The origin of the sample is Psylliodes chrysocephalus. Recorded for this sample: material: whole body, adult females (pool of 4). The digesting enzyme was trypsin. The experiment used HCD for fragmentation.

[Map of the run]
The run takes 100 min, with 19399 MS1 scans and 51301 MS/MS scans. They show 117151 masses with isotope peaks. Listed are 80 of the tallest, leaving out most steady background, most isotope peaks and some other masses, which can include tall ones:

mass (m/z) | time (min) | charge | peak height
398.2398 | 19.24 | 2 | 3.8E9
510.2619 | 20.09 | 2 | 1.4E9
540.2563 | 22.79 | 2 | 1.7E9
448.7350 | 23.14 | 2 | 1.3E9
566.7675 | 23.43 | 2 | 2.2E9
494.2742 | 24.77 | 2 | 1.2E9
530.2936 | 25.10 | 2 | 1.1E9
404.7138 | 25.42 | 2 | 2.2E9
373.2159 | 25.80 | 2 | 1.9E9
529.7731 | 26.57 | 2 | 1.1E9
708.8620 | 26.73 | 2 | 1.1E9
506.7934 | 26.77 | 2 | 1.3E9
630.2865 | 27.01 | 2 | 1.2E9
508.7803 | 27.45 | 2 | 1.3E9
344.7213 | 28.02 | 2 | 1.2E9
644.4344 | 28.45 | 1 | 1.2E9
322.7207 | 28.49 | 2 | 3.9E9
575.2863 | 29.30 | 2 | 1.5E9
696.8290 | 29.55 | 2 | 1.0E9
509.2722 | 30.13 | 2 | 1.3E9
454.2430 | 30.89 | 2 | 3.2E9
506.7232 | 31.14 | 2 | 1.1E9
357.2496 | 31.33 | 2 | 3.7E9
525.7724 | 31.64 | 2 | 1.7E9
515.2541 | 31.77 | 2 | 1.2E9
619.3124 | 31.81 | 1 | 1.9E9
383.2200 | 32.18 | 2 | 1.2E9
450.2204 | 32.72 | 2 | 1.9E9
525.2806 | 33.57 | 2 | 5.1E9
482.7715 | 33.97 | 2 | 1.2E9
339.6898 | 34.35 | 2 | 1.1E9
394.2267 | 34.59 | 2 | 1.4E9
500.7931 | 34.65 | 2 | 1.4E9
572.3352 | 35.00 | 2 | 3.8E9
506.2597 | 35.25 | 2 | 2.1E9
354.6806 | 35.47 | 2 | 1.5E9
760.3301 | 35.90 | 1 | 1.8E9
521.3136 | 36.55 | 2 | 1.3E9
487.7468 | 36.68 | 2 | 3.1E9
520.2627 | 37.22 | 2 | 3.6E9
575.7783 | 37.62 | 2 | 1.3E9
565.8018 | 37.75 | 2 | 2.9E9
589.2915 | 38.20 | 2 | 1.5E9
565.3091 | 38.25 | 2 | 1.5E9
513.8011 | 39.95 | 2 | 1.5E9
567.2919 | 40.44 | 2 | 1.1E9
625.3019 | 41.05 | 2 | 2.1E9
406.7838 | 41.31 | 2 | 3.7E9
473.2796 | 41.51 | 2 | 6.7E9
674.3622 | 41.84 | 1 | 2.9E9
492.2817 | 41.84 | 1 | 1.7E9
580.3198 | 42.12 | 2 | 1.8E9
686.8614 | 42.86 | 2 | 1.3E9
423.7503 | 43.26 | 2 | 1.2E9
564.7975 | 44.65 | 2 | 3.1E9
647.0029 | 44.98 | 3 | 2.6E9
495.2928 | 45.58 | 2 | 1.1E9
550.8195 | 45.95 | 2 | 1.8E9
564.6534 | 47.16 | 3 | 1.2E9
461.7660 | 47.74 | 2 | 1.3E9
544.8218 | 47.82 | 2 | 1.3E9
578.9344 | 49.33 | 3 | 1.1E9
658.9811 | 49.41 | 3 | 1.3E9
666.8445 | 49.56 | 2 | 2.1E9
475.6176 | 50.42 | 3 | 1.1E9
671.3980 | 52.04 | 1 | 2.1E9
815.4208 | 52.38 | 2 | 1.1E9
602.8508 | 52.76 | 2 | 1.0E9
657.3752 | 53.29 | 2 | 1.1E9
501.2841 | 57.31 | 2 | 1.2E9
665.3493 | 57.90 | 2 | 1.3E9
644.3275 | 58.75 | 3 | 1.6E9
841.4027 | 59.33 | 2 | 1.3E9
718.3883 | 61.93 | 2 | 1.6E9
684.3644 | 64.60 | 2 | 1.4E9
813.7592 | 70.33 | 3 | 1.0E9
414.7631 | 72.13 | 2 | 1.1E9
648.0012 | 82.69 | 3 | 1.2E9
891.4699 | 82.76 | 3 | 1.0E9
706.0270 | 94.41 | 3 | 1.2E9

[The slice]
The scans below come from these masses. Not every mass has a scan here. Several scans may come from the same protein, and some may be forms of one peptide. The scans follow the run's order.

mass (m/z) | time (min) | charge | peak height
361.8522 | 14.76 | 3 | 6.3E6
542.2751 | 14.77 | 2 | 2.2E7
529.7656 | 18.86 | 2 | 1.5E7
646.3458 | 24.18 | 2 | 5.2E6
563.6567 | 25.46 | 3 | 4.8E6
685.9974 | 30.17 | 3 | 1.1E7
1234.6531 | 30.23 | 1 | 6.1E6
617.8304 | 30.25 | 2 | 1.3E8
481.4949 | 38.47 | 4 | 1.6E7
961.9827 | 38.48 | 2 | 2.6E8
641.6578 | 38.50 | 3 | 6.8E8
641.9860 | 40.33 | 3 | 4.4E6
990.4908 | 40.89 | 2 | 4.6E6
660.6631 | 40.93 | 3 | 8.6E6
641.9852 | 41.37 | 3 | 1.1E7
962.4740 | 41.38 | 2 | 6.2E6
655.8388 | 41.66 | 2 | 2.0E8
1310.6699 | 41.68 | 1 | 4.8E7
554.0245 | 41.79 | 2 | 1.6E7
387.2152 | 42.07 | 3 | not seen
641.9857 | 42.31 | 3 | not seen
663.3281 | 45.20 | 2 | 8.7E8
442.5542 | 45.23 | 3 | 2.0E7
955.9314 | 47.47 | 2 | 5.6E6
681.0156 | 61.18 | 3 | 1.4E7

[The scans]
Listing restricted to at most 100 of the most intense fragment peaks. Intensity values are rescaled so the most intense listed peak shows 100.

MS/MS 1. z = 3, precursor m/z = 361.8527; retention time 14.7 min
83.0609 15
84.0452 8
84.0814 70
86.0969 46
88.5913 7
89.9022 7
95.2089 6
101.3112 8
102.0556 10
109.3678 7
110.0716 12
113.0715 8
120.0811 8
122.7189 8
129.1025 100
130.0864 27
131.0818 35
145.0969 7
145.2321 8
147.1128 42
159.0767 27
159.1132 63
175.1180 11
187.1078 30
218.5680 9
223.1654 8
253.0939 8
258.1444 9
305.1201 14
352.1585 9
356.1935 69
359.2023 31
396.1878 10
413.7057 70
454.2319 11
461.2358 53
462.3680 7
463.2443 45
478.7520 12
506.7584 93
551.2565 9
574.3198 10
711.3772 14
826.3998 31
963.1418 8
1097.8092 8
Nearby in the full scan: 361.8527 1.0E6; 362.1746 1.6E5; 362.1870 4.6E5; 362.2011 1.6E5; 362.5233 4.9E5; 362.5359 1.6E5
Peaks accounted for: 147.1128: y1; 461.2358: y4; 574.3198: y5; 711.3772: y6; 356.1935: y6^2; 826.3998: y7; 413.7057: y7^2; 463.2443: y8^2; 506.7584: y9^2; 159.0767: b2; 258.1444: b3; 129.1025: y1-H2O; 130.0864: y1-NH3; 454.2319: y8-H2O^2; 396.1878: b8-NH3^2; 131.0818: a2; 159.1132: internal-SV-CO; 187.1078: internal-SV; 253.0939: internal-DH; 84.0452: Imm-E-H2O; 84.0814: Imm-K-NH3; 86.0969: Imm-L/I; 102.0556: Imm-E; 110.0716: Imm-H
Rank 1: ASVDHLANEK [99%]
From: Myosin heavy chain, muscle (PSYICH_LOCUS1747, A0A9P0CBR1)

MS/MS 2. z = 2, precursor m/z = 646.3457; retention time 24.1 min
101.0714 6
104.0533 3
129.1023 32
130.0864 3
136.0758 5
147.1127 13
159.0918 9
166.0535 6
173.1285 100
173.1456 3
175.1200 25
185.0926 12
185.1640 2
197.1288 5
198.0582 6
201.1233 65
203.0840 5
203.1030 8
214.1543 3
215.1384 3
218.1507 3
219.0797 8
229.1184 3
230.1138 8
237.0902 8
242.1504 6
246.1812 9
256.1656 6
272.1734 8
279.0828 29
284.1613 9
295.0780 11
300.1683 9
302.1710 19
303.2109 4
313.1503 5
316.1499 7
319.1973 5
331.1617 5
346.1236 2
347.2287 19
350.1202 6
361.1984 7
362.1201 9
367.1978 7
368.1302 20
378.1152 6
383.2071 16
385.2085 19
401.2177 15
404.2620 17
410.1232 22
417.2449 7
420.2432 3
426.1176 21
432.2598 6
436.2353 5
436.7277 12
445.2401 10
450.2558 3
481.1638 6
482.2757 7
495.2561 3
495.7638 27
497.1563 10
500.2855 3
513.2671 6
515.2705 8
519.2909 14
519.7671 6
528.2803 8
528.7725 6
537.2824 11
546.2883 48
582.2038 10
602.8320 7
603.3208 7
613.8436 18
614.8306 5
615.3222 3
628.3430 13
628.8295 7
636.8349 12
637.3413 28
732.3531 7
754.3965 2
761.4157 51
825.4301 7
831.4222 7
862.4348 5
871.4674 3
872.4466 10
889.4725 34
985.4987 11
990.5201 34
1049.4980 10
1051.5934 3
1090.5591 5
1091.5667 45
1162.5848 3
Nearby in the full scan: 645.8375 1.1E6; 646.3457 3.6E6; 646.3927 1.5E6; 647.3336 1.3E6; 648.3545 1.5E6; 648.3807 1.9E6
Peaks accounted for: 175.1200: y1; 303.2109: y2; 404.2620: y3; 519.2909: y4; 761.4157: y6; 889.4725: y7; 445.2401: y7^2; 990.5201: y8; 495.7638: y8^2; 1091.5667: y9; 546.2883: y9^2; 602.8320: y10^2; 201.1233: b2; 302.1710: b3; 871.4674: y7-H2O; 872.4466: y7-NH3; 436.2353: y7-H2O^2; 436.7277: y7-NH3^2; 537.2824: y9-H2O^2; 284.1613: b3-H2O; 385.2085: b4-H2O; 513.2671: b5-H2O; 173.1285: a2; 637.3413: precursor-H2O^2; 185.0926: internal-TT-H2O; 197.1288: internal-LT-H2O; 203.1030: internal-TT; 214.1543: internal-QL-CO; 215.1384: internal-LT; 230.1138: internal-TQ; 242.1504: internal-QL; 313.1503: internal-TTQ-H2O; 331.1617: internal-TTQ; 346.1236: internal-EDT; 101.0714: Imm-Q
Rank 1: SLTTQLEDTKR [99%]
From: Myosin heavy chain, muscle (PSYICH_LOCUS1747, A0A9P0CBR1)

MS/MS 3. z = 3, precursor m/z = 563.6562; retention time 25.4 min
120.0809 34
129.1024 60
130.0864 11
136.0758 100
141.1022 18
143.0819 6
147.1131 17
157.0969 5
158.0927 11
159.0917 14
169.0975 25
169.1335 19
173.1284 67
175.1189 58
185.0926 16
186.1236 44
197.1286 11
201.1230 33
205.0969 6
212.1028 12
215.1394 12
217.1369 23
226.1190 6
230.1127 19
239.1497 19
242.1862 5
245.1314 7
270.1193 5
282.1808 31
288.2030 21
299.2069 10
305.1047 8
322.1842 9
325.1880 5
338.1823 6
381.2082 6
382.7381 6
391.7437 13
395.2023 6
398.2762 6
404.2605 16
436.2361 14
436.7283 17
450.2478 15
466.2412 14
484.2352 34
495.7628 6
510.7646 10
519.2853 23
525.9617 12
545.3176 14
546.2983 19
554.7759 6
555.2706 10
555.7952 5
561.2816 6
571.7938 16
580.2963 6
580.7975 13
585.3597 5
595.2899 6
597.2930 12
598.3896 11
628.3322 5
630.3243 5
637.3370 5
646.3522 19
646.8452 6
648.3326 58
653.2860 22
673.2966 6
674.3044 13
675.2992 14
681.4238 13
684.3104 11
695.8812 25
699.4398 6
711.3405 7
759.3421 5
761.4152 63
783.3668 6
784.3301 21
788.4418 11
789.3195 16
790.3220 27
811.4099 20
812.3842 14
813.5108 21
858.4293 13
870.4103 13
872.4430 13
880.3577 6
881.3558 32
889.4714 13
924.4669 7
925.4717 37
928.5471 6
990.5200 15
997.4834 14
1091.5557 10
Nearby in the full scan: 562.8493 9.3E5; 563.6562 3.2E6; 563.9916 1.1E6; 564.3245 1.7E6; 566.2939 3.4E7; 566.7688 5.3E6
Peaks accounted for: 175.1189: y1; 404.2605: y3; 519.2853: y4; 648.3326: y5; 761.4152: y6; 381.2082: y6^2; 889.4714: y7; 990.5200: y8; 495.7628: y8^2; 1091.5557: y9; 646.3522: y11^2; 695.8812: y12^2; 299.2069: b2; 398.2762: b3; 598.3896: b5; 699.4398: b6; 928.5471: b8; 158.0927: y1-NH3; 630.3243: y5-H2O; 872.4430: y7-NH3; 436.2361: y7-H2O^2; 436.7283: y7-NH3^2; 637.3370: y11-H2O^2; 282.1808: b2-NH3; 141.1022: b2-H2O^2; 681.4238: b6-H2O; 391.7437: b7-H2O^2
Rank 1: [+57.0215]-IKVSLTTQLEDTKR [45%]; alternatively IK[+57.0215]VSLTTQLEDTKR [45%]
The site of the modification is ambiguous.
From: Myosin heavy chain, muscle (PSYICH_LOCUS1747, A0A9P0CBR1)

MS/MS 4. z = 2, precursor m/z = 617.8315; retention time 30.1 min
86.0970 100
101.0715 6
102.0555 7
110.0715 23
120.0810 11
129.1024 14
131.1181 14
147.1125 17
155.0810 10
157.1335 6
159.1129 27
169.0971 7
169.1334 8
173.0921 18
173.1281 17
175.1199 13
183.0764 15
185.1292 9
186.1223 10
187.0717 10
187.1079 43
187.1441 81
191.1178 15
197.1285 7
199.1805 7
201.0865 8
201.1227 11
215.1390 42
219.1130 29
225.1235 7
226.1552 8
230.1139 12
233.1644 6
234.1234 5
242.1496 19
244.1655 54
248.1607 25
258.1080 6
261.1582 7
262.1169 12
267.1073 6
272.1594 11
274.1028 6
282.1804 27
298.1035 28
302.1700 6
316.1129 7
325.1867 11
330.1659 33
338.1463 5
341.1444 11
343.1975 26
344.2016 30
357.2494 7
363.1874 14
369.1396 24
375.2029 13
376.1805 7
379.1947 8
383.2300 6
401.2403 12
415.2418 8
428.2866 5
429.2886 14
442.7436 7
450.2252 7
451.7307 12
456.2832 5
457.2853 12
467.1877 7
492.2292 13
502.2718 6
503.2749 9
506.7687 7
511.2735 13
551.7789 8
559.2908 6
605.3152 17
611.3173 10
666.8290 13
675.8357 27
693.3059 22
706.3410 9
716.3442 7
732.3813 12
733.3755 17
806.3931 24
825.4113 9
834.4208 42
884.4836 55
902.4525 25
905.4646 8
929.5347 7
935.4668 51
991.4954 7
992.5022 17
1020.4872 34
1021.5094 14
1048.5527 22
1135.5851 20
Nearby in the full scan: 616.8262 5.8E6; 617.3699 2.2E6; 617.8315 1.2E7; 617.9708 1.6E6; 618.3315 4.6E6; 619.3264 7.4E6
Peaks accounted for: 147.1125: y1; 248.1607: y2; 363.1874: y3; 492.2292: y4; 605.3152: y5; 733.3755: y6; 834.4208: y7; 935.4668: y8; 1048.5527: y9; 1135.5851: y10; 187.1079: b2; 401.2403: b4; 129.1024: y1-H2O; 716.3442: y6-NH3; 559.2908: y10-H2O^2; 169.0971: b2-H2O; 282.1804: b3-H2O; 383.2300: b4-H2O; 159.1129: a2; 302.1700: internal-SLT; 325.1867: internal-TQL-H2O; 343.1975: internal-TQL; 86.0970: Imm-L/I; 101.0715: Imm-Q; 102.0555: Imm-E
Rank 1: VSLTTQLEDTK [99%]
From: Myosin heavy chain, muscle (PSYICH_LOCUS1747, A0A9P0CBR1)
Probable second peptide in the scan: TLDVLSTENDK, charge 2, m/z 617.81; its peaks: 215.1390: b2; 330.1659: b3; 376.1805: y3; 693.3059: y6; 806.3931: y7; 1020.4872: y9

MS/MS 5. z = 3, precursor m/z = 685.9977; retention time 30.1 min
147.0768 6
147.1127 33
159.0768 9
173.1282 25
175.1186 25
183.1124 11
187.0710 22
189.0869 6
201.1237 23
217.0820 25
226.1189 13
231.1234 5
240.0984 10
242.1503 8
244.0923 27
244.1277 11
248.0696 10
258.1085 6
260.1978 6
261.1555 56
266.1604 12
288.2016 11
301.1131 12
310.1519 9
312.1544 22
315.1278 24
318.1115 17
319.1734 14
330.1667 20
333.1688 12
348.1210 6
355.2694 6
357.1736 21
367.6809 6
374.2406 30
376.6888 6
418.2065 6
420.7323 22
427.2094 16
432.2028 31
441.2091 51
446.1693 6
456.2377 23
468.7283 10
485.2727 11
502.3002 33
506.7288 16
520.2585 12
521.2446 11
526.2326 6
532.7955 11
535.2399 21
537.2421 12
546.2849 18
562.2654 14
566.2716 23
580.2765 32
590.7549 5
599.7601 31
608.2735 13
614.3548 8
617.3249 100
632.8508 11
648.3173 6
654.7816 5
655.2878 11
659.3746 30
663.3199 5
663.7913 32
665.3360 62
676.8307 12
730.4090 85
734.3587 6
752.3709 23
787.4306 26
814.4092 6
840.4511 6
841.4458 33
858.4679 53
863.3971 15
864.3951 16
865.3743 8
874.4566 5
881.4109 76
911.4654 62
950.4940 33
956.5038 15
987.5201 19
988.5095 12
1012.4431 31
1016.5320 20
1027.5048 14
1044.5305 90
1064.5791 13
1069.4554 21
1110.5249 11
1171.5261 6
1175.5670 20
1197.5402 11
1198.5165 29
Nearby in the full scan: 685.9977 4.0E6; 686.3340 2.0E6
Peaks accounted for: 147.1127: y1; 261.1555: y2; 374.2406: y3; 502.3002: y4; 617.3249: y5; 730.4090: y6; 858.4679: y7; 1044.5305: y9; 1175.5670: y10; 266.1604: b2; 566.2716: b5; 665.3360: b6; 333.1688: b6^2; 752.3709: b7; 376.6888: b7^2; 881.4109: b8; 441.2091: b8^2; 1012.4431: b9; 506.7288: b9^2; 535.2399: b10^2; 1198.5165: b11; 599.7601: b11^2; 663.7913: b12^2; 244.1277: y2-NH3; 485.2727: y4-NH3; 840.4511: y7-H2O; 841.4458: y7-NH3; 420.7323: y7-H2O^2; 1027.5048: y9-NH3; 734.3587: b7-H2O; 367.6809: b7-H2O^2; 863.3971: b8-H2O; 432.2028: b8-H2O^2; 526.2326: b10-H2O^2; 590.7549: b11-H2O^2; 654.7816: b12-H2O^2; 159.0768: internal-DA-CO; 187.0710: internal-DA; 189.0869: internal-SE-CO; 217.0820: internal-SE; 240.0984: internal-EQ-H2O; 242.1503: internal-QI; 244.0923: internal-DQ; 258.1085: internal-EQ; 301.1131: internal-NDA; 315.1278: internal-GEQ; 318.1115: internal-EMG; 348.1210: internal-SEM; 357.1736: internal-QID; 446.1693: internal-MGEQ
Rank 1: KHNDAVSEMGEQIDQLNK [99%]
From: Myosin heavy chain, muscle (PSYICH_LOCUS1747, A0A9P0CBR1)

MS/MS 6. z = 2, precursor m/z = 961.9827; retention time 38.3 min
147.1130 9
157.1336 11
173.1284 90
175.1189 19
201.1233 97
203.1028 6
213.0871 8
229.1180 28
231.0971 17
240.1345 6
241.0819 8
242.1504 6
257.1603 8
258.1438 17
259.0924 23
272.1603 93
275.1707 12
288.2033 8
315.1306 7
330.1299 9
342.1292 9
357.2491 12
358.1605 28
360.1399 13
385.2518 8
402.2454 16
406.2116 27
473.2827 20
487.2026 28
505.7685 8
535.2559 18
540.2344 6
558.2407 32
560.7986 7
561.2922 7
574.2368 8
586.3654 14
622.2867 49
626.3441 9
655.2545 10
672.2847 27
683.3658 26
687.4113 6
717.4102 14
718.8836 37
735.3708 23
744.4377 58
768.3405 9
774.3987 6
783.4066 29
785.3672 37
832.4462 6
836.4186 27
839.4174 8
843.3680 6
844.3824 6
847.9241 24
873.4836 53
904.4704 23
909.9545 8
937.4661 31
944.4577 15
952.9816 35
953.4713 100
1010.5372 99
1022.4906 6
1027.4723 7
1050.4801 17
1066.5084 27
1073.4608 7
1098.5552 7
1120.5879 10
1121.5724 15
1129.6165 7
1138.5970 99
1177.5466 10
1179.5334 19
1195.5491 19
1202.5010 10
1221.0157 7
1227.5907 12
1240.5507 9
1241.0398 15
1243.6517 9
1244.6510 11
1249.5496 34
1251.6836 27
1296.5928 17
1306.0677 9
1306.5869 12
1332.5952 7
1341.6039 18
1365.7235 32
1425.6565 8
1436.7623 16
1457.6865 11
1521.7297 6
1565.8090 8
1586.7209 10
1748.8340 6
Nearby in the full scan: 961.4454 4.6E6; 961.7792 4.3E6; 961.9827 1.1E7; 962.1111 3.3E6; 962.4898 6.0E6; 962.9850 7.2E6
Peaks accounted for: 175.1189: y1; 288.2033: y2; 402.2454: y3; 473.2827: y4; 586.3654: y5; 687.4113: y6; 744.4377: y7; 873.4836: y8; 1010.5372: y9; 505.7685: y9^2; 1138.5970: y10; 1251.6836: y11; 626.3441: y11^2; 1365.7235: y12; 683.3658: y12^2; 1436.7623: y13; 718.8836: y13^2; 1565.8090: y14; 783.4066: y14^2; 847.9241: y15^2; 904.4704: y16^2; 229.1180: b2; 358.1605: b3; 487.2026: b4; 558.2407: b5; 672.2847: b6; 785.3672: b7; 1050.4801: b9; 1179.5334: b10; 1521.7297: b14; 1748.8340: b16; 1120.5879: y10-H2O; 1121.5724: y10-NH3; 560.7986: y10-H2O^2; 561.2922: y10-NH3^2; 774.3987: y14-H2O^2; 839.4174: y15-NH3^2; 540.2344: b5-H2O; 655.2545: b6-NH3; 768.3405: b7-NH3; 201.1233: a2; 1022.4906: a9; 952.9816: precursor-H2O^2; 953.4713: precursor-NH3^2; 231.0971: internal-EE-CO; 241.0819: internal-EE-H2O; 242.1504: internal-IQ; 259.0924: internal-EE; 272.1603: internal-GTL; 315.1306: internal-EAN; 330.1299: internal-EEA
Rank 1: DLEEANIQHEGTLANLR [99%]
From: Myosin heavy chain, muscle (PSYICH_LOCUS1747, A0A9P0CBR1)

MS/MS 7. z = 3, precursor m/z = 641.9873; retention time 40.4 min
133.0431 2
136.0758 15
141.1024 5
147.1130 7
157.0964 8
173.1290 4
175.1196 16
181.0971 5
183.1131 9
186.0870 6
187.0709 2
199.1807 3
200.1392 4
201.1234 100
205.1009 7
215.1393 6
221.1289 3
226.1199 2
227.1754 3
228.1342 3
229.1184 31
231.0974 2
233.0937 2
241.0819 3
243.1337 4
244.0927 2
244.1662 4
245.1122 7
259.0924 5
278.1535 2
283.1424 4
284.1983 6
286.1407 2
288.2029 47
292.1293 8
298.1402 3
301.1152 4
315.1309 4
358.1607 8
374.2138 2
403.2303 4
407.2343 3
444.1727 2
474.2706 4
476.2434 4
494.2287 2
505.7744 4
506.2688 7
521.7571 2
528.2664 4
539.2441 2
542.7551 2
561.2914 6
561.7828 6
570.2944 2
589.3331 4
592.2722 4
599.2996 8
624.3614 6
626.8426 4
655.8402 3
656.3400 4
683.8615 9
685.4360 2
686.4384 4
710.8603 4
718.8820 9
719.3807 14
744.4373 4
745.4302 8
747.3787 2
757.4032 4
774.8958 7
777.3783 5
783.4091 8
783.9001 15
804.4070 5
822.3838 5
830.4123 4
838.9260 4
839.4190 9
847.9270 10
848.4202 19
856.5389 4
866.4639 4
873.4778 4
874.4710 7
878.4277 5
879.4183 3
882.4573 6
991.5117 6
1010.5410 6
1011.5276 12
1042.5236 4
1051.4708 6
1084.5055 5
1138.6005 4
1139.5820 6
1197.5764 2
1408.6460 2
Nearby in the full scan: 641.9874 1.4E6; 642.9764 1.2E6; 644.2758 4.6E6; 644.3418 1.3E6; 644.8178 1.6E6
Relative to scan 6, the neutral mass is about 0.99 Da heavier. Recurring here: that scan's b2, b3, y1 and y2. Shifted by that mass: scan 6's y3 to 403.2303, y4 to 474.2706, y7 to 745.4302, y8 to 874.4710, y9 to 1011.5276.
Peaks accounted for: 175.1196: y1; 288.2029: y2; 403.2303: y3; 474.2706: y4; 745.4302: y7; 874.4710: y8; 1011.5276: y9; 506.2688: y9^2; 1139.5820: y10; 570.2944: y10^2; 626.8426: y11^2; 683.8615: y12^2; 719.3807: y13^2; 783.9001: y14^2; 848.4202: y15^2; 229.1184: b2; 358.1607: b3; 561.2914: y10-H2O^2; 561.7828: y10-NH3^2; 710.8603: y13-NH3^2; 774.8958: y14-H2O^2; 839.4190: y15-H2O^2; 201.1234: a2; 186.0870: internal-AN; 187.0709: internal-EG; 200.1392: internal-NI-CO; 215.1393: internal-TL; 228.1342: internal-NI; 231.0974: internal-EE-CO; 241.0819: internal-EE-H2O; 243.1337: internal-LE; 259.0924: internal-EE; 315.1309: internal-EAN; 444.1727: internal-EEAN
Rank 1: DLEEANIQHEGTLAN[+0.9840]LR [99%]
From: Myosin heavy chain, muscle (PSYICH_LOCUS1747, A0A9P0CBR1)

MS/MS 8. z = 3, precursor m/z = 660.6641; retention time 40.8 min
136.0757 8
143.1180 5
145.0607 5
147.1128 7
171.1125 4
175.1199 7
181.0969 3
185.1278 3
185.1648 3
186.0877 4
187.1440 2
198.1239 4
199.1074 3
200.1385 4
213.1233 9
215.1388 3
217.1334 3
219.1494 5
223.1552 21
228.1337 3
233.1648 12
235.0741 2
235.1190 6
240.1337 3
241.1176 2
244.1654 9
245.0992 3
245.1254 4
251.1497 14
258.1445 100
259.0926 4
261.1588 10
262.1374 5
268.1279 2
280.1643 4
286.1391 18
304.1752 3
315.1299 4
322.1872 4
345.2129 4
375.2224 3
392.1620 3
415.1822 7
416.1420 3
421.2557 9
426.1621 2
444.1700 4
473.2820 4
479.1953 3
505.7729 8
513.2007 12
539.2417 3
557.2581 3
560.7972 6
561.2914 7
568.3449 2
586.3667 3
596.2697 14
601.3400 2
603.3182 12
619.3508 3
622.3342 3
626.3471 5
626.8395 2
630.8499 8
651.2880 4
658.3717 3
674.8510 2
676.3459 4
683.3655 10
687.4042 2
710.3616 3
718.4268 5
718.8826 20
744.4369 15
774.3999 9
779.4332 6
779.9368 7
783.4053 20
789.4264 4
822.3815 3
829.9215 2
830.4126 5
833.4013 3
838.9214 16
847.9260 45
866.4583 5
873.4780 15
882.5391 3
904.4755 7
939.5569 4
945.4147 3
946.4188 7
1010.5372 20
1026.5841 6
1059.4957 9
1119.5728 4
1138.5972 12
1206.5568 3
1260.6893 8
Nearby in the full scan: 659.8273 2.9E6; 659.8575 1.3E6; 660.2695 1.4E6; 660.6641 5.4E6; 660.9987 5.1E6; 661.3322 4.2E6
Relative to scan 6, the neutral mass is about 57.02 Da heavier. Shared peaks include scan 6's y9^2, y10, y11^2, y12^2, y13^2, y14^2, y15^2 and y16^2. Shifted by that mass: that scan's b2 to 286.1391, b3 to 415.1822.
Peaks accounted for: 175.1199: y1; 473.2820: y4; 586.3667: y5; 744.4369: y7; 873.4780: y8; 1010.5372: y9; 505.7729: y9^2; 1138.5972: y10; 626.3471: y11^2; 683.3655: y12^2; 718.8826: y13^2; 783.4053: y14^2; 847.9260: y15^2; 904.4755: y16^2; 603.3182: y16^3; 286.1391: b2; 415.1822: b3; 560.7972: y10-H2O^2; 561.2914: y10-NH3^2; 674.8510: y12-NH3^2; 774.3999: y14-H2O^2; 838.9214: y15-H2O^2; 268.1279: b2-H2O; 145.0607: a1; 258.1445: a2; 185.1278: internal-LA; 186.0877: internal-AN; 187.1440: internal-TL-CO; 200.1385: internal-NI-CO; 215.1388: internal-TL; 228.1337: internal-NI; 259.0926: internal-EE; 315.1299: internal-EAN; 444.1700: internal-EEAN
Rank 1: [+57.0215]-DLEEANIQHEGTLANLR [75%]; alternatively D[+57.0215]LEEANIQHEGTLANLR [10%]
The site of the modification is ambiguous.
From: Myosin heavy chain, muscle (PSYICH_LOCUS1747, A0A9P0CBR1)

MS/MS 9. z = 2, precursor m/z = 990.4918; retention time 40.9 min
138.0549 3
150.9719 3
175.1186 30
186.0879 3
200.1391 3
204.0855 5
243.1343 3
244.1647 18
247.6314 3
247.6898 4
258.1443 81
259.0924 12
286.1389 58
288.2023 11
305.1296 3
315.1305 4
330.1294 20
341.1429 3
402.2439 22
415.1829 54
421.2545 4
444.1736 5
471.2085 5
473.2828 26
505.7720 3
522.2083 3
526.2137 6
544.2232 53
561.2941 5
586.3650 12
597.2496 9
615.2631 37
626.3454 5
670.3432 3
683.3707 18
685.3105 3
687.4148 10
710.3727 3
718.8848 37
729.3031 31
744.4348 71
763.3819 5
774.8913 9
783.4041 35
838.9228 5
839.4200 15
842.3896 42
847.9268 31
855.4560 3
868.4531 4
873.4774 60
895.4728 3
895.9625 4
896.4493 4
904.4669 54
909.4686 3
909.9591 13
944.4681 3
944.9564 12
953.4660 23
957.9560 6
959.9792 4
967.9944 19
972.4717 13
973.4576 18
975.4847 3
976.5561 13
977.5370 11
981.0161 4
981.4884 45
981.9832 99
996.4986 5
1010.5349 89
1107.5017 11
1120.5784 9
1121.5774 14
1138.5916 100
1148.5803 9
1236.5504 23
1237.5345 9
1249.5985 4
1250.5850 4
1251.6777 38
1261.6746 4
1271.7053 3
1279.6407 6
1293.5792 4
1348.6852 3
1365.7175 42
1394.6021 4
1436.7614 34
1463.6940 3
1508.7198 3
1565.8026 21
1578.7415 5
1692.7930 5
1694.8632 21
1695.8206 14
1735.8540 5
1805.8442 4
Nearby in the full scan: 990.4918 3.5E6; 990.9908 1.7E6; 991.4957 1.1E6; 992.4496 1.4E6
Relative to scan 6, this peptide measures about 57.02 Da heavier. Recurring here: scan 6's y12, y12^2, y13, y13^2, y14, y14^2, y15^2 and y16^2. Moved by the same mass: scan 6's b2 to 286.1389, b3 to 415.1829, b4 to 544.2232, b5 to 615.2631, b6 to 729.3031.
Peaks accounted for: 175.1186: y1; 288.2023: y2; 402.2439: y3; 473.2828: y4; 586.3650: y5; 687.4148: y6; 744.4348: y7; 873.4774: y8; 1010.5349: y9; 505.7720: y9^2; 1138.5916: y10; 1251.6777: y11; 626.3454: y11^2; 1365.7175: y12; 683.3707: y12^2; 1436.7614: y13; 718.8848: y13^2; 1565.8026: y14; 783.4041: y14^2; 1694.8632: y15; 847.9268: y15^2; 904.4669: y16^2; 286.1389: b2; 415.1829: b3; 544.2232: b4; 615.2631: b5; 729.3031: b6; 842.3896: b7; 1107.5017: b9; 1236.5504: b10; 1293.5792: b11; 1394.6021: b12; 1578.7415: b14; 1692.7930: b15; 1805.8442: b16; 855.4560: y8-H2O; 1120.5784: y10-H2O; 1121.5774: y10-NH3; 561.2941: y10-NH3^2; 1348.6852: y12-NH3; 710.3727: y13-NH3^2; 774.8913: y14-NH3^2; 838.9228: y15-H2O^2; 839.4200: y15-NH3^2; 895.4728: y16-H2O^2; 895.9625: y16-NH3^2; 526.2137: b4-H2O; 597.2496: b5-H2O; 258.1443: a2; 981.4884: precursor-H2O^2; 981.9832: precursor-NH3^2; 186.0879: internal-AN; 243.1343: internal-LE; 259.0924: internal-EE; 315.1305: internal-EAN; 330.1294: internal-EEA; 444.1736: internal-EEAN
Rank 1: [+57.0215]-DLEEANIQHEGTLANLR [85%]
From: Myosin heavy chain, muscle (PSYICH_LOCUS1747, A0A9P0CBR1)

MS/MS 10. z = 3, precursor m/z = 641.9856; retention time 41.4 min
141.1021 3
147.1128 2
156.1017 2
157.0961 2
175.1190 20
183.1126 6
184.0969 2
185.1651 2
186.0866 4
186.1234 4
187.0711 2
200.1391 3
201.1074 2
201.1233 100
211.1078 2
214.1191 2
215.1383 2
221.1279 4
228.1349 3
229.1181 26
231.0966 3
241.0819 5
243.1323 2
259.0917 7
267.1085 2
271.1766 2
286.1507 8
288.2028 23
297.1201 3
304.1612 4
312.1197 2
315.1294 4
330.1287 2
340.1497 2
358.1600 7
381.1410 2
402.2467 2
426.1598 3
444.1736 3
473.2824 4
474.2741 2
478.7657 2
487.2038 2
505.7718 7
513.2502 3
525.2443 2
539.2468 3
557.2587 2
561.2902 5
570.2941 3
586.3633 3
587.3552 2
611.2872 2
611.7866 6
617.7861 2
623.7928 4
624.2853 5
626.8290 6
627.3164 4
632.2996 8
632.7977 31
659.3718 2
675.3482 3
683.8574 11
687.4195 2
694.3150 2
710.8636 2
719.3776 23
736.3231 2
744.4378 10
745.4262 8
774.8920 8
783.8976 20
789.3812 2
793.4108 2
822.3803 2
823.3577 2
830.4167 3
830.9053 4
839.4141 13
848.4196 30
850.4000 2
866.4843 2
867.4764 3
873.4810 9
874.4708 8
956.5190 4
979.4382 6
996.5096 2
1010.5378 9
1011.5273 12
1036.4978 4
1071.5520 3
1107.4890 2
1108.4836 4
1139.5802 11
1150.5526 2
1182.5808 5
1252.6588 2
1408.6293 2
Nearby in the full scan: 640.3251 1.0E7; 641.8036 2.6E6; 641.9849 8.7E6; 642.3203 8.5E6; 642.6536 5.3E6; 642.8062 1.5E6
The same precursor as scan 7. A modification may sit on another residue here, which would move the fragments between the two sites. The peaks in common include that scan's y2, y10, y10^2, y11^2, y12^2, y13^2, y14^2 and y15^2.
Peaks accounted for: 175.1190: y1; 288.2028: y2; 402.2467: y3; 473.2824: y4; 586.3633: y5; 687.4195: y6; 744.4378: y7; 873.4810: y8; 1010.5378: y9; 505.7718: y9^2; 1139.5802: y10; 570.2941: y10^2; 1252.6588: y11; 626.8290: y11^2; 683.8574: y12^2; 719.3776: y13^2; 783.8976: y14^2; 848.4196: y15^2; 229.1181: b2; 358.1600: b3; 487.2038: b4; 271.1766: y2-NH3; 561.2902: y10-H2O^2; 675.3482: y12-NH3^2; 710.8636: y13-NH3^2; 774.8920: y14-H2O^2; 839.4141: y15-H2O^2; 211.1078: b2-H2O; 340.1497: b3-H2O; 201.1233: a2; 186.0866: internal-AN; 187.0711: internal-EG; 200.1391: internal-NI-CO; 215.1383: internal-TL; 228.1349: internal-NI; 231.0966: internal-EE-CO; 241.0819: internal-EE-H2O; 243.1323: internal-LE; 259.0917: internal-EE; 267.1085: internal-Q[+0.9840]H; 297.1201: internal-EAN-H2O; 312.1197: internal-EEA-H2O; 315.1294: internal-EAN; 330.1287: internal-EEA; 444.1736: internal-EEAN
Rank 1: DLEEANIQ[+0.9840]HEGTLANLR [99%]
From: Myosin heavy chain, muscle (PSYICH_LOCUS1747, A0A9P0CBR1)

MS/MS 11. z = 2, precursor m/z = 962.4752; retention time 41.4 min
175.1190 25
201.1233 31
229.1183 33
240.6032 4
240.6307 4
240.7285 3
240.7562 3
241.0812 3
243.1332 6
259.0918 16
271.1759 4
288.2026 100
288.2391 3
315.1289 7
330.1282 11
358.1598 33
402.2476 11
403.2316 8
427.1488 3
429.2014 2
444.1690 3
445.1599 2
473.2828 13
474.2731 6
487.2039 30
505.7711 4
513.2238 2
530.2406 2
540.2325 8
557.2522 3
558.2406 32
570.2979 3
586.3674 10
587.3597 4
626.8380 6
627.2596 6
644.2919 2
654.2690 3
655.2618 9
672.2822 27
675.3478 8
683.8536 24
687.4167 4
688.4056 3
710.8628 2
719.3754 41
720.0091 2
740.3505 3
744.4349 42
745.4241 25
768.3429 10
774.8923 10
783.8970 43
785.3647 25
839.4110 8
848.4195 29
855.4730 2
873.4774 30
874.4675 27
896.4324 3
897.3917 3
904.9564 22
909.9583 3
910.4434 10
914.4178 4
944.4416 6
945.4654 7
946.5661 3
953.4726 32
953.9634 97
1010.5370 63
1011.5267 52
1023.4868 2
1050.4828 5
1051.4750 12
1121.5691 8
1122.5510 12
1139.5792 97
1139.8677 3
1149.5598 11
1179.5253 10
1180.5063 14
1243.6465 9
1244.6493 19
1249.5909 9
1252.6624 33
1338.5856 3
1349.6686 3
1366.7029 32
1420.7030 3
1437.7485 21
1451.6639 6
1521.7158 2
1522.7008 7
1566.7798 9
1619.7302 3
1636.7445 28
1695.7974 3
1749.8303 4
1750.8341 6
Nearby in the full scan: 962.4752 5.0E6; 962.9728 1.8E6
The same neutral mass as scan 10, in a different charge state and at about the same time. The peaks in common include scan 10's y10, y10^2, y11, y11^2, y12^2, y13^2, y14^2 and y15^2.
Peaks accounted for: 175.1190: y1; 288.2026: y2; 402.2476: y3; 473.2828: y4; 586.3674: y5; 687.4167: y6; 744.4349: y7; 873.4774: y8; 1010.5370: y9; 505.7711: y9^2; 1139.5792: y10; 570.2979: y10^2; 1252.6624: y11; 626.8380: y11^2; 1366.7029: y12; 683.8536: y12^2; 1437.7485: y13; 719.3754: y13^2; 1566.7798: y14; 783.8970: y14^2; 848.4195: y15^2; 904.9564: y16^2; 229.1183: b2; 358.1598: b3; 487.2039: b4; 558.2406: b5; 672.2822: b6; 785.3647: b7; 914.4178: b8; 1051.4750: b9; 1180.5063: b10; 1338.5856: b12; 1451.6639: b13; 1522.7008: b14; 1636.7445: b15; 1749.8303: b16; 271.1759: y2-NH3; 855.4730: y8-H2O; 1121.5691: y10-H2O; 1122.5510: y10-NH3; 1349.6686: y12-NH3; 675.3478: y12-NH3^2; 1420.7030: y13-NH3; 710.8628: y13-NH3^2; 774.8923: y14-H2O^2; 839.4110: y15-H2O^2; 540.2325: b5-H2O; 654.2690: b6-H2O; 655.2618: b6-NH3; 768.3429: b7-NH3; 897.3917: b8-NH3; 1619.7302: b15-NH3; 201.1233: a2; 644.2919: a6; 953.4726: precursor-H2O^2; 953.9634: precursor-NH3^2; 241.0812: internal-EE-H2O; 243.1332: internal-LE; 259.0918: internal-EE; 315.1289: internal-EAN; 330.1282: internal-EEA; 444.1690: internal-EEAN; 1750.8341: b16+i
Rank 1: DLEEANIQ[+0.9840]HEGTLANLR [99%]
From: Myosin heavy chain, muscle (PSYICH_LOCUS1747, A0A9P0CBR1)

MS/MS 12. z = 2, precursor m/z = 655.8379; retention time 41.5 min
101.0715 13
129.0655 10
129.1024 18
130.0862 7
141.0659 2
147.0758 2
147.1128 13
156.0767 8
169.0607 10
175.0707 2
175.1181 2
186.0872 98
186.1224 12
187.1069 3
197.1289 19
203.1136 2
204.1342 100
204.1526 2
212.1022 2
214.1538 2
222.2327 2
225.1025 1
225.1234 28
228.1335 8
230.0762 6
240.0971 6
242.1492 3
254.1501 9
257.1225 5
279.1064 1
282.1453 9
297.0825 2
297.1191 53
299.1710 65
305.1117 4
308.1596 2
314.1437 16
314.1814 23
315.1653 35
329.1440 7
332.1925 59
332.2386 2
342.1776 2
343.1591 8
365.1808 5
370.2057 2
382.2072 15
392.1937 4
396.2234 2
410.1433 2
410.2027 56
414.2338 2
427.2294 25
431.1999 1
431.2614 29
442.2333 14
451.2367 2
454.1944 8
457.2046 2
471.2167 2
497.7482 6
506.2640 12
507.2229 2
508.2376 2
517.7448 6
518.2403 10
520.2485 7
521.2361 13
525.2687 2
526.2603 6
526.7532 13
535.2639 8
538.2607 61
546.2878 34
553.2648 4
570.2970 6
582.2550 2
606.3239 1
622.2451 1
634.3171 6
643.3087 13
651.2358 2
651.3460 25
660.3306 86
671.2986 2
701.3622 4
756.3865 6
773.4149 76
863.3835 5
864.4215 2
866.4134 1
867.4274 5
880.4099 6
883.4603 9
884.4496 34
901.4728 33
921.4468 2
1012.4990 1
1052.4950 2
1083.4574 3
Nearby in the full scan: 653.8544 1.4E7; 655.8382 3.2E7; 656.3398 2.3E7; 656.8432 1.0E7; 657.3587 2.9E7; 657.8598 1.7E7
Peaks accounted for: 147.1128: y1; 204.1342: y2; 332.1925: y3; 431.2614: y4; 546.2878: y5; 660.3306: y6; 773.4149: y7; 901.4728: y8; 451.2367: y8^2; 225.1234: b2; 282.1453: b3; 410.2027: b4; 538.2607: b5; 651.3460: b6; 880.4099: b8; 129.1024: y1-H2O; 130.0862: y1-NH3; 186.1224: y2-H2O; 187.1069: y2-NH3; 314.1814: y3-H2O; 315.1653: y3-NH3; 414.2338: y4-NH3; 643.3087: y6-NH3; 756.3865: y7-NH3; 883.4603: y8-H2O; 884.4496: y8-NH3; 442.2333: y8-H2O^2; 1012.4990: y9-NH3; 506.2640: y9-H2O^2; 535.2639: y10-NH3^2; 392.1937: b4-H2O; 520.2485: b5-H2O; 521.2361: b5-NH3; 634.3171: b6-NH3; 863.3835: b8-NH3; 197.1289: a2; 254.1501: a3; 382.2072: a4; 186.0872: internal-GQ; 214.1538: internal-QL-CO; 228.1335: internal-LN; 230.0762: internal-ND; 242.1492: internal-QL; 257.1225: internal-QQ; 299.1710: internal-LGQ; 314.1437: internal-GQQ; 329.1440: internal-NDV; 343.1591: internal-LND; 370.2057: internal-QQL; 427.2294: internal-LGQQ; 457.2046: internal-NDVQ; 471.2167: internal-QLND; 101.0715: Imm-Q
Rank 1: [-17.0265]-QLGQQLNDVQGK [99%]
From: Myosin heavy chain, muscle (PSYICH_LOCUS1747, A0A9P0CBR1)

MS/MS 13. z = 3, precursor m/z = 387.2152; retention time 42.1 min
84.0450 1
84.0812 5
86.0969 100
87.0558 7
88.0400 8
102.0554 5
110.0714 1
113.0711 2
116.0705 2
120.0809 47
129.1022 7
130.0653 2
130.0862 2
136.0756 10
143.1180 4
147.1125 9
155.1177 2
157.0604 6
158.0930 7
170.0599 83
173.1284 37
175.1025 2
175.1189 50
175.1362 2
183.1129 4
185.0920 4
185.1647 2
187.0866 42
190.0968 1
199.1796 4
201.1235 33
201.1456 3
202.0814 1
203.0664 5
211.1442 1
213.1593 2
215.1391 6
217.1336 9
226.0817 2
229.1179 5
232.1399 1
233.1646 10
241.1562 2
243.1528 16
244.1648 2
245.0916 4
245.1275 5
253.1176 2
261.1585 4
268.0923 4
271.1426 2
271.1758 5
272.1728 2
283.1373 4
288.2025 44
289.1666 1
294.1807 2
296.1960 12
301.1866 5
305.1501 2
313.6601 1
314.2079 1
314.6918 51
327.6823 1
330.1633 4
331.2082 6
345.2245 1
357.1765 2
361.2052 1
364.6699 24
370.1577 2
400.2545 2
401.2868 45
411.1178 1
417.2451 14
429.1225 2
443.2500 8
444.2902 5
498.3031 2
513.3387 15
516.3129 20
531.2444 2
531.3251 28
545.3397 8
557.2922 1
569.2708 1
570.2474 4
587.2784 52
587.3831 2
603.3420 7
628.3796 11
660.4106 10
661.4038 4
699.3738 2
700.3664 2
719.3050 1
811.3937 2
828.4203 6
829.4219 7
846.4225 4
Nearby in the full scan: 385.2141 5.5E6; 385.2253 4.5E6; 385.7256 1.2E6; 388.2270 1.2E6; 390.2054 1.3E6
Peaks accounted for: 175.1189: y1; 288.2025: y2; 401.2868: y3; 201.1456: y3^2; 516.3129: y4; 603.3420: y5; 846.4225: y7; 201.1235: b2; 314.2079: b3; 443.2500: b4; 557.2922: b5; 158.0930: y1-NH3; 271.1758: y2-NH3; 498.3031: y4-H2O; 699.3738: y6-H2O; 700.3664: y6-NH3; 828.4203: y7-H2O; 183.1129: b2-H2O; 296.1960: b3-H2O; 173.1284: a2; 330.1633: internal-SIE; 357.1765: internal-IEN; 84.0450: Imm-E-H2O; 86.0969: Imm-L/I; 87.0558: Imm-N; 88.0400: Imm-D; 102.0554: Imm-E
Rank 1: LSIENSDLLR [99%]
From: Myosin heavy chain, muscle (PSYICH_LOCUS1747, A0A9P0CBR1)

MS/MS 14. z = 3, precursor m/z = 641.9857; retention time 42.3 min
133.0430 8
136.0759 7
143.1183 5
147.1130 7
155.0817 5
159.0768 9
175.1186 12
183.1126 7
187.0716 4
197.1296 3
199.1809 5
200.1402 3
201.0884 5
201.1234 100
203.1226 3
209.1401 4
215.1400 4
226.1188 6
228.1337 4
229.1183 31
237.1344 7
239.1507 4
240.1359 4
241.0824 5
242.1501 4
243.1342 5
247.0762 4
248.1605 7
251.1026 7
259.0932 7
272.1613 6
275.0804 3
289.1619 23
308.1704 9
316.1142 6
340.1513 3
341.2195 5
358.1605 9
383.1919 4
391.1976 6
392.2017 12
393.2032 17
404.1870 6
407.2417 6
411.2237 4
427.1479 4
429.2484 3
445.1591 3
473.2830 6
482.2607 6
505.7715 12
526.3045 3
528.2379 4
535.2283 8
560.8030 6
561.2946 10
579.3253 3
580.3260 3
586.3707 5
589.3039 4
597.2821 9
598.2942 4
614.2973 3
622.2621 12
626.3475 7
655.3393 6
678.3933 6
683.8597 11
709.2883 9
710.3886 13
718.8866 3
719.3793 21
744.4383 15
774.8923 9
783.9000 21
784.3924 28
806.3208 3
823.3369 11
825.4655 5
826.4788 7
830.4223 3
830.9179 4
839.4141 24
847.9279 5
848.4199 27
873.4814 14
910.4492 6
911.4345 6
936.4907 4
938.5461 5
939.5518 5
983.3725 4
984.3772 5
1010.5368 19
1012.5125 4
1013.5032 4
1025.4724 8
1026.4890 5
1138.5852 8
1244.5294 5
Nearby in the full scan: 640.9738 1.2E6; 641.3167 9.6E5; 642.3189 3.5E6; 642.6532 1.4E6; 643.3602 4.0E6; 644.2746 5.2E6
Same precursor as scan 10. A modification may sit on another residue here, which would move the fragments between the two sites. The peaks in common include scan 10's y7, y8, y9, y9^2, y12^2, y13^2, y14^2 and y15^2.
Peaks accounted for: 175.1186: y1; 473.2830: y4; 586.3707: y5; 744.4383: y7; 873.4814: y8; 1010.5368: y9; 505.7715: y9^2; 1138.5852: y10; 626.3475: y11^2; 683.8597: y12^2; 719.3793: y13^2; 783.9000: y14^2; 848.4199: y15^2; 229.1183: b2; 358.1605: b3; 560.8030: y10-H2O^2; 561.2946: y10-NH3^2; 774.8923: y14-H2O^2; 839.4141: y15-H2O^2; 340.1513: b3-H2O; 201.1234: a2; 159.0768: internal-GT; 187.0716: internal-AN[+0.9840]; 197.1296: internal-TL-H2O; 200.1402: internal-NL-CO; 201.0884: internal-EA; 215.1400: internal-TL; 228.1337: internal-NL; 241.0824: internal-EE-H2O; 242.1501: internal-IQ; 243.1342: internal-LE; 259.0932: internal-EE; 272.1613: internal-GTL; 316.1142: internal-EAN[+0.9840]; 445.1591: internal-EEAN[+0.9840]
Rank 1: DLEEAN[+0.9840]IQHEGTLANLR [95%]
From: Myosin heavy chain, muscle (PSYICH_LOCUS1747, A0A9P0CBR1)

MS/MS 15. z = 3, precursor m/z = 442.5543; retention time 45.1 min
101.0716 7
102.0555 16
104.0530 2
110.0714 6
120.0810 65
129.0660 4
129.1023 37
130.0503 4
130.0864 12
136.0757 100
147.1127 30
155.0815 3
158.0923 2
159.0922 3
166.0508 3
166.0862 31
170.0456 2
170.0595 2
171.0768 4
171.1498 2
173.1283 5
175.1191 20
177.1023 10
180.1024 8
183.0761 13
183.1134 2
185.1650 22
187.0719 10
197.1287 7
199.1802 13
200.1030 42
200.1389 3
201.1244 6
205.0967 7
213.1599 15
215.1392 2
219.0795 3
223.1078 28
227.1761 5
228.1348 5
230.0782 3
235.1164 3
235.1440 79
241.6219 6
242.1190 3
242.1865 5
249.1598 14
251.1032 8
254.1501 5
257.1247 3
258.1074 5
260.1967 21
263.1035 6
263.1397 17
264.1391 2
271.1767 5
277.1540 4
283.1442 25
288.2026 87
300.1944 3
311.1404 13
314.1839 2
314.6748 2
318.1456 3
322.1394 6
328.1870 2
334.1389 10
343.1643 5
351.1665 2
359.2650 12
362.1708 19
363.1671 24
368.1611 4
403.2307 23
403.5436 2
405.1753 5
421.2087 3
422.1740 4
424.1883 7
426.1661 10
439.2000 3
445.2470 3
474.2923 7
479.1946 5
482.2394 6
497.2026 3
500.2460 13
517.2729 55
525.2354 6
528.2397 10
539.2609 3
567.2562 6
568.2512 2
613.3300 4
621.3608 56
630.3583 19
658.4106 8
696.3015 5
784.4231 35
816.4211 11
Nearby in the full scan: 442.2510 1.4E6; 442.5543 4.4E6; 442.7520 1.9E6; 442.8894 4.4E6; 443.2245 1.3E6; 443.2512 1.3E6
Peaks accounted for: 175.1191: y1; 288.2026: y2; 403.2307: y3; 517.2729: y4; 630.3583: y5; 816.4211: y7; 200.1030: b2; 363.1671: b3; 567.2562: b5; 696.3015: b6; 158.0923: y1-NH3; 271.1767: y2-NH3; 500.2460: y4-NH3; 613.3300: y5-NH3; 183.0761: b2-NH3; 539.2609: a5; 334.1389: internal-FGE; 368.1611: internal-YFG; 439.2000: internal-QYF; 497.2026: internal-YFGE; 101.0716: Imm-Q; 102.0555: Imm-E; 120.0810: Imm-F; 136.0757: Imm-Y
Rank 1: AQYFGELNDLR [99%]
From: Myosin heavy chain, muscle (PSYICH_LOCUS1747, A0A9P0CBR1)

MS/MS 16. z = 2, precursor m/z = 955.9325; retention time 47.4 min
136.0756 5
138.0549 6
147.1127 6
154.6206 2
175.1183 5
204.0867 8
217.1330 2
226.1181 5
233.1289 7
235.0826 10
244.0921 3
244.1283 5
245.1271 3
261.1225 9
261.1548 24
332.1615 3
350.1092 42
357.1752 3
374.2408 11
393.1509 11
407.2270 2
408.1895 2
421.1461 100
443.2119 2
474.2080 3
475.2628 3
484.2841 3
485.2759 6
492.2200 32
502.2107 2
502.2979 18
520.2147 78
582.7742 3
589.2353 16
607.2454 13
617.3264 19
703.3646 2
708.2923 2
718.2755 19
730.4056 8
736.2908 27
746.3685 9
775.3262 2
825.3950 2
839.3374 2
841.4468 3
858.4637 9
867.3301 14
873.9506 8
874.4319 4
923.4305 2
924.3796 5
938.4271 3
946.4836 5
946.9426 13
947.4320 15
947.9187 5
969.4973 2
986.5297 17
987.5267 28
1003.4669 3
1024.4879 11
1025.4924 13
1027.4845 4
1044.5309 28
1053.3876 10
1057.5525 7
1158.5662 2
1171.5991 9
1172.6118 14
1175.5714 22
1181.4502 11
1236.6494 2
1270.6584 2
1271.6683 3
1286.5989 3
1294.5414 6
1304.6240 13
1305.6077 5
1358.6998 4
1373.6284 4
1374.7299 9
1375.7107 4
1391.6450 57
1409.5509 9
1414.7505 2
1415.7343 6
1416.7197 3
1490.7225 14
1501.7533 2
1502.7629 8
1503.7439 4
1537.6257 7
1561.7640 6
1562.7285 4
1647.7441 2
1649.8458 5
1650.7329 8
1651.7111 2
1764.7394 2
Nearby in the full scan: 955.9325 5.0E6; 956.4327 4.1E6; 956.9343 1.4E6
Compared with scan 5, this peptide measures about 145.12 Da lighter. The peaks in common include scan 5's y2, y3, y4, y5, y6, y7, y9 and y10. Moved by the same mass: that scan's b5 to 421.1461 (b4 here), b6 to 520.2147 (b5 here), b7 to 607.2454 (b6 here), b8 to 736.2908 (b7 here), b9 to 867.3301 (b8 here).
Peaks accounted for: 147.1127: y1; 261.1548: y2; 374.2408: y3; 502.2979: y4; 617.3264: y5; 730.4056: y6; 858.4637: y7; 987.5267: y8; 1044.5309: y9; 1175.5714: y10; 1304.6240: y11; 1391.6450: y12; 1490.7225: y13; 1561.7640: y14; 235.0826: b2; 350.1092: b3; 421.1461: b4; 520.2147: b5; 607.2454: b6; 736.2908: b7; 867.3301: b8; 1053.3876: b10; 1181.4502: b11; 1294.5414: b12; 1409.5509: b13; 1537.6257: b14; 1650.7329: b15; 1764.7394: b16; 244.1283: y2-NH3; 484.2841: y4-H2O; 485.2759: y4-NH3; 841.4468: y7-NH3; 969.4973: y8-H2O; 1286.5989: y11-H2O; 1373.6284: y12-H2O; 502.2107: b5-H2O; 589.2353: b6-H2O; 718.2755: b7-H2O; 393.1509: a4; 492.2200: a5; 708.2923: a7; 839.3374: a8; 947.4320: precursor-NH3^2; 244.0921: internal-DQ; 357.1752: internal-QID
Rank 1: HN[-17.0265]DAVSEMGEQIDQLNK [75%]
From: Myosin heavy chain, muscle (PSYICH_LOCUS1747, A0A9P0CBR1), if the peptide is right

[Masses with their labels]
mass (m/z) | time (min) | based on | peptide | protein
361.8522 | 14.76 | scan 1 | ASVDHLANEK | Myosin heavy chain, muscle (A0A9P0CBR1)
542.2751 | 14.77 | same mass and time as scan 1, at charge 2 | ASVDHLANEK | Myosin heavy chain, muscle (A0A9P0CBR1)
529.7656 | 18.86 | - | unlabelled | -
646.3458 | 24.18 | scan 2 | SLTTQLEDTKR | Myosin heavy chain, muscle (A0A9P0CBR1)
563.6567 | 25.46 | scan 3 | [+57.0215]-IKVSLTTQLEDTKR (site uncertain) | Myosin heavy chain, muscle (A0A9P0CBR1)
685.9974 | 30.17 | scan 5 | KHNDAVSEMGEQIDQLNK | Myosin heavy chain, muscle (A0A9P0CBR1)
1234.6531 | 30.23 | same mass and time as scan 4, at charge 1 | VSLTTQLEDTK | Myosin heavy chain, muscle (A0A9P0CBR1)
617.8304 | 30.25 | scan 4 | VSLTTQLEDTK | Myosin heavy chain, muscle (A0A9P0CBR1)
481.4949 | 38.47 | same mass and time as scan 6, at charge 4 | DLEEANIQHEGTLANLR | Myosin heavy chain, muscle (A0A9P0CBR1)
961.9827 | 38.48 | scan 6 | DLEEANIQHEGTLANLR | Myosin heavy chain, muscle (A0A9P0CBR1)
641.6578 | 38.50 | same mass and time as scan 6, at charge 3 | DLEEANIQHEGTLANLR | Myosin heavy chain, muscle (A0A9P0CBR1)
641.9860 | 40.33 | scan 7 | DLEEANIQHEGTLAN[+0.9840]LR | Myosin heavy chain, muscle (A0A9P0CBR1)
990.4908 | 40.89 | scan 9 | [+57.0215]-DLEEANIQHEGTLANLR | Myosin heavy chain, muscle (A0A9P0CBR1)
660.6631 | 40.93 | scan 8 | [+57.0215]-DLEEANIQHEGTLANLR (site uncertain) | Myosin heavy chain, muscle (A0A9P0CBR1)
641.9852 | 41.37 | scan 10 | DLEEANIQ[+0.9840]HEGTLANLR | Myosin heavy chain, muscle (A0A9P0CBR1)
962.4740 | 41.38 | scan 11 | DLEEANIQ[+0.9840]HEGTLANLR | Myosin heavy chain, muscle (A0A9P0CBR1)
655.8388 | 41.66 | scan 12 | [-17.0265]-QLGQQLNDVQGK | Myosin heavy chain, muscle (A0A9P0CBR1)
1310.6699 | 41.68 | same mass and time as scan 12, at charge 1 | [-17.0265]-QLGQQLNDVQGK | Myosin heavy chain, muscle (A0A9P0CBR1)
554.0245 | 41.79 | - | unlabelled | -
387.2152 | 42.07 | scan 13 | LSIENSDLLR | Myosin heavy chain, muscle (A0A9P0CBR1)
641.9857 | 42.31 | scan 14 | DLEEAN[+0.9840]IQHEGTLANLR | Myosin heavy chain, muscle (A0A9P0CBR1)
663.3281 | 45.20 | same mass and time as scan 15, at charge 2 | AQYFGELNDLR | Myosin heavy chain, muscle (A0A9P0CBR1)
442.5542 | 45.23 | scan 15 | AQYFGELNDLR | Myosin heavy chain, muscle (A0A9P0CBR1)
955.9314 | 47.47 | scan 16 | HN[-17.0265]DAVSEMGEQIDQLNK (uncertain) | Myosin heavy chain, muscle (A0A9P0CBR1), if the peptide is right
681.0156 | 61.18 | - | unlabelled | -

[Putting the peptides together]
- Scans 1, 2, 3, 4, 5, 6, 7, 8, 9, 10, 11, 12, 13, 14 and 15: 9 peptides of Myosin heavy chain, muscle (PSYICH_LOCUS1747, A0A9P0CBR1). These scans cover residues 1174-1190, 1192-1209, 1219-1239, 1248-1259, 1277-1286 and 1301-1314 of its 1962 residues. Scan 16 may belong here too.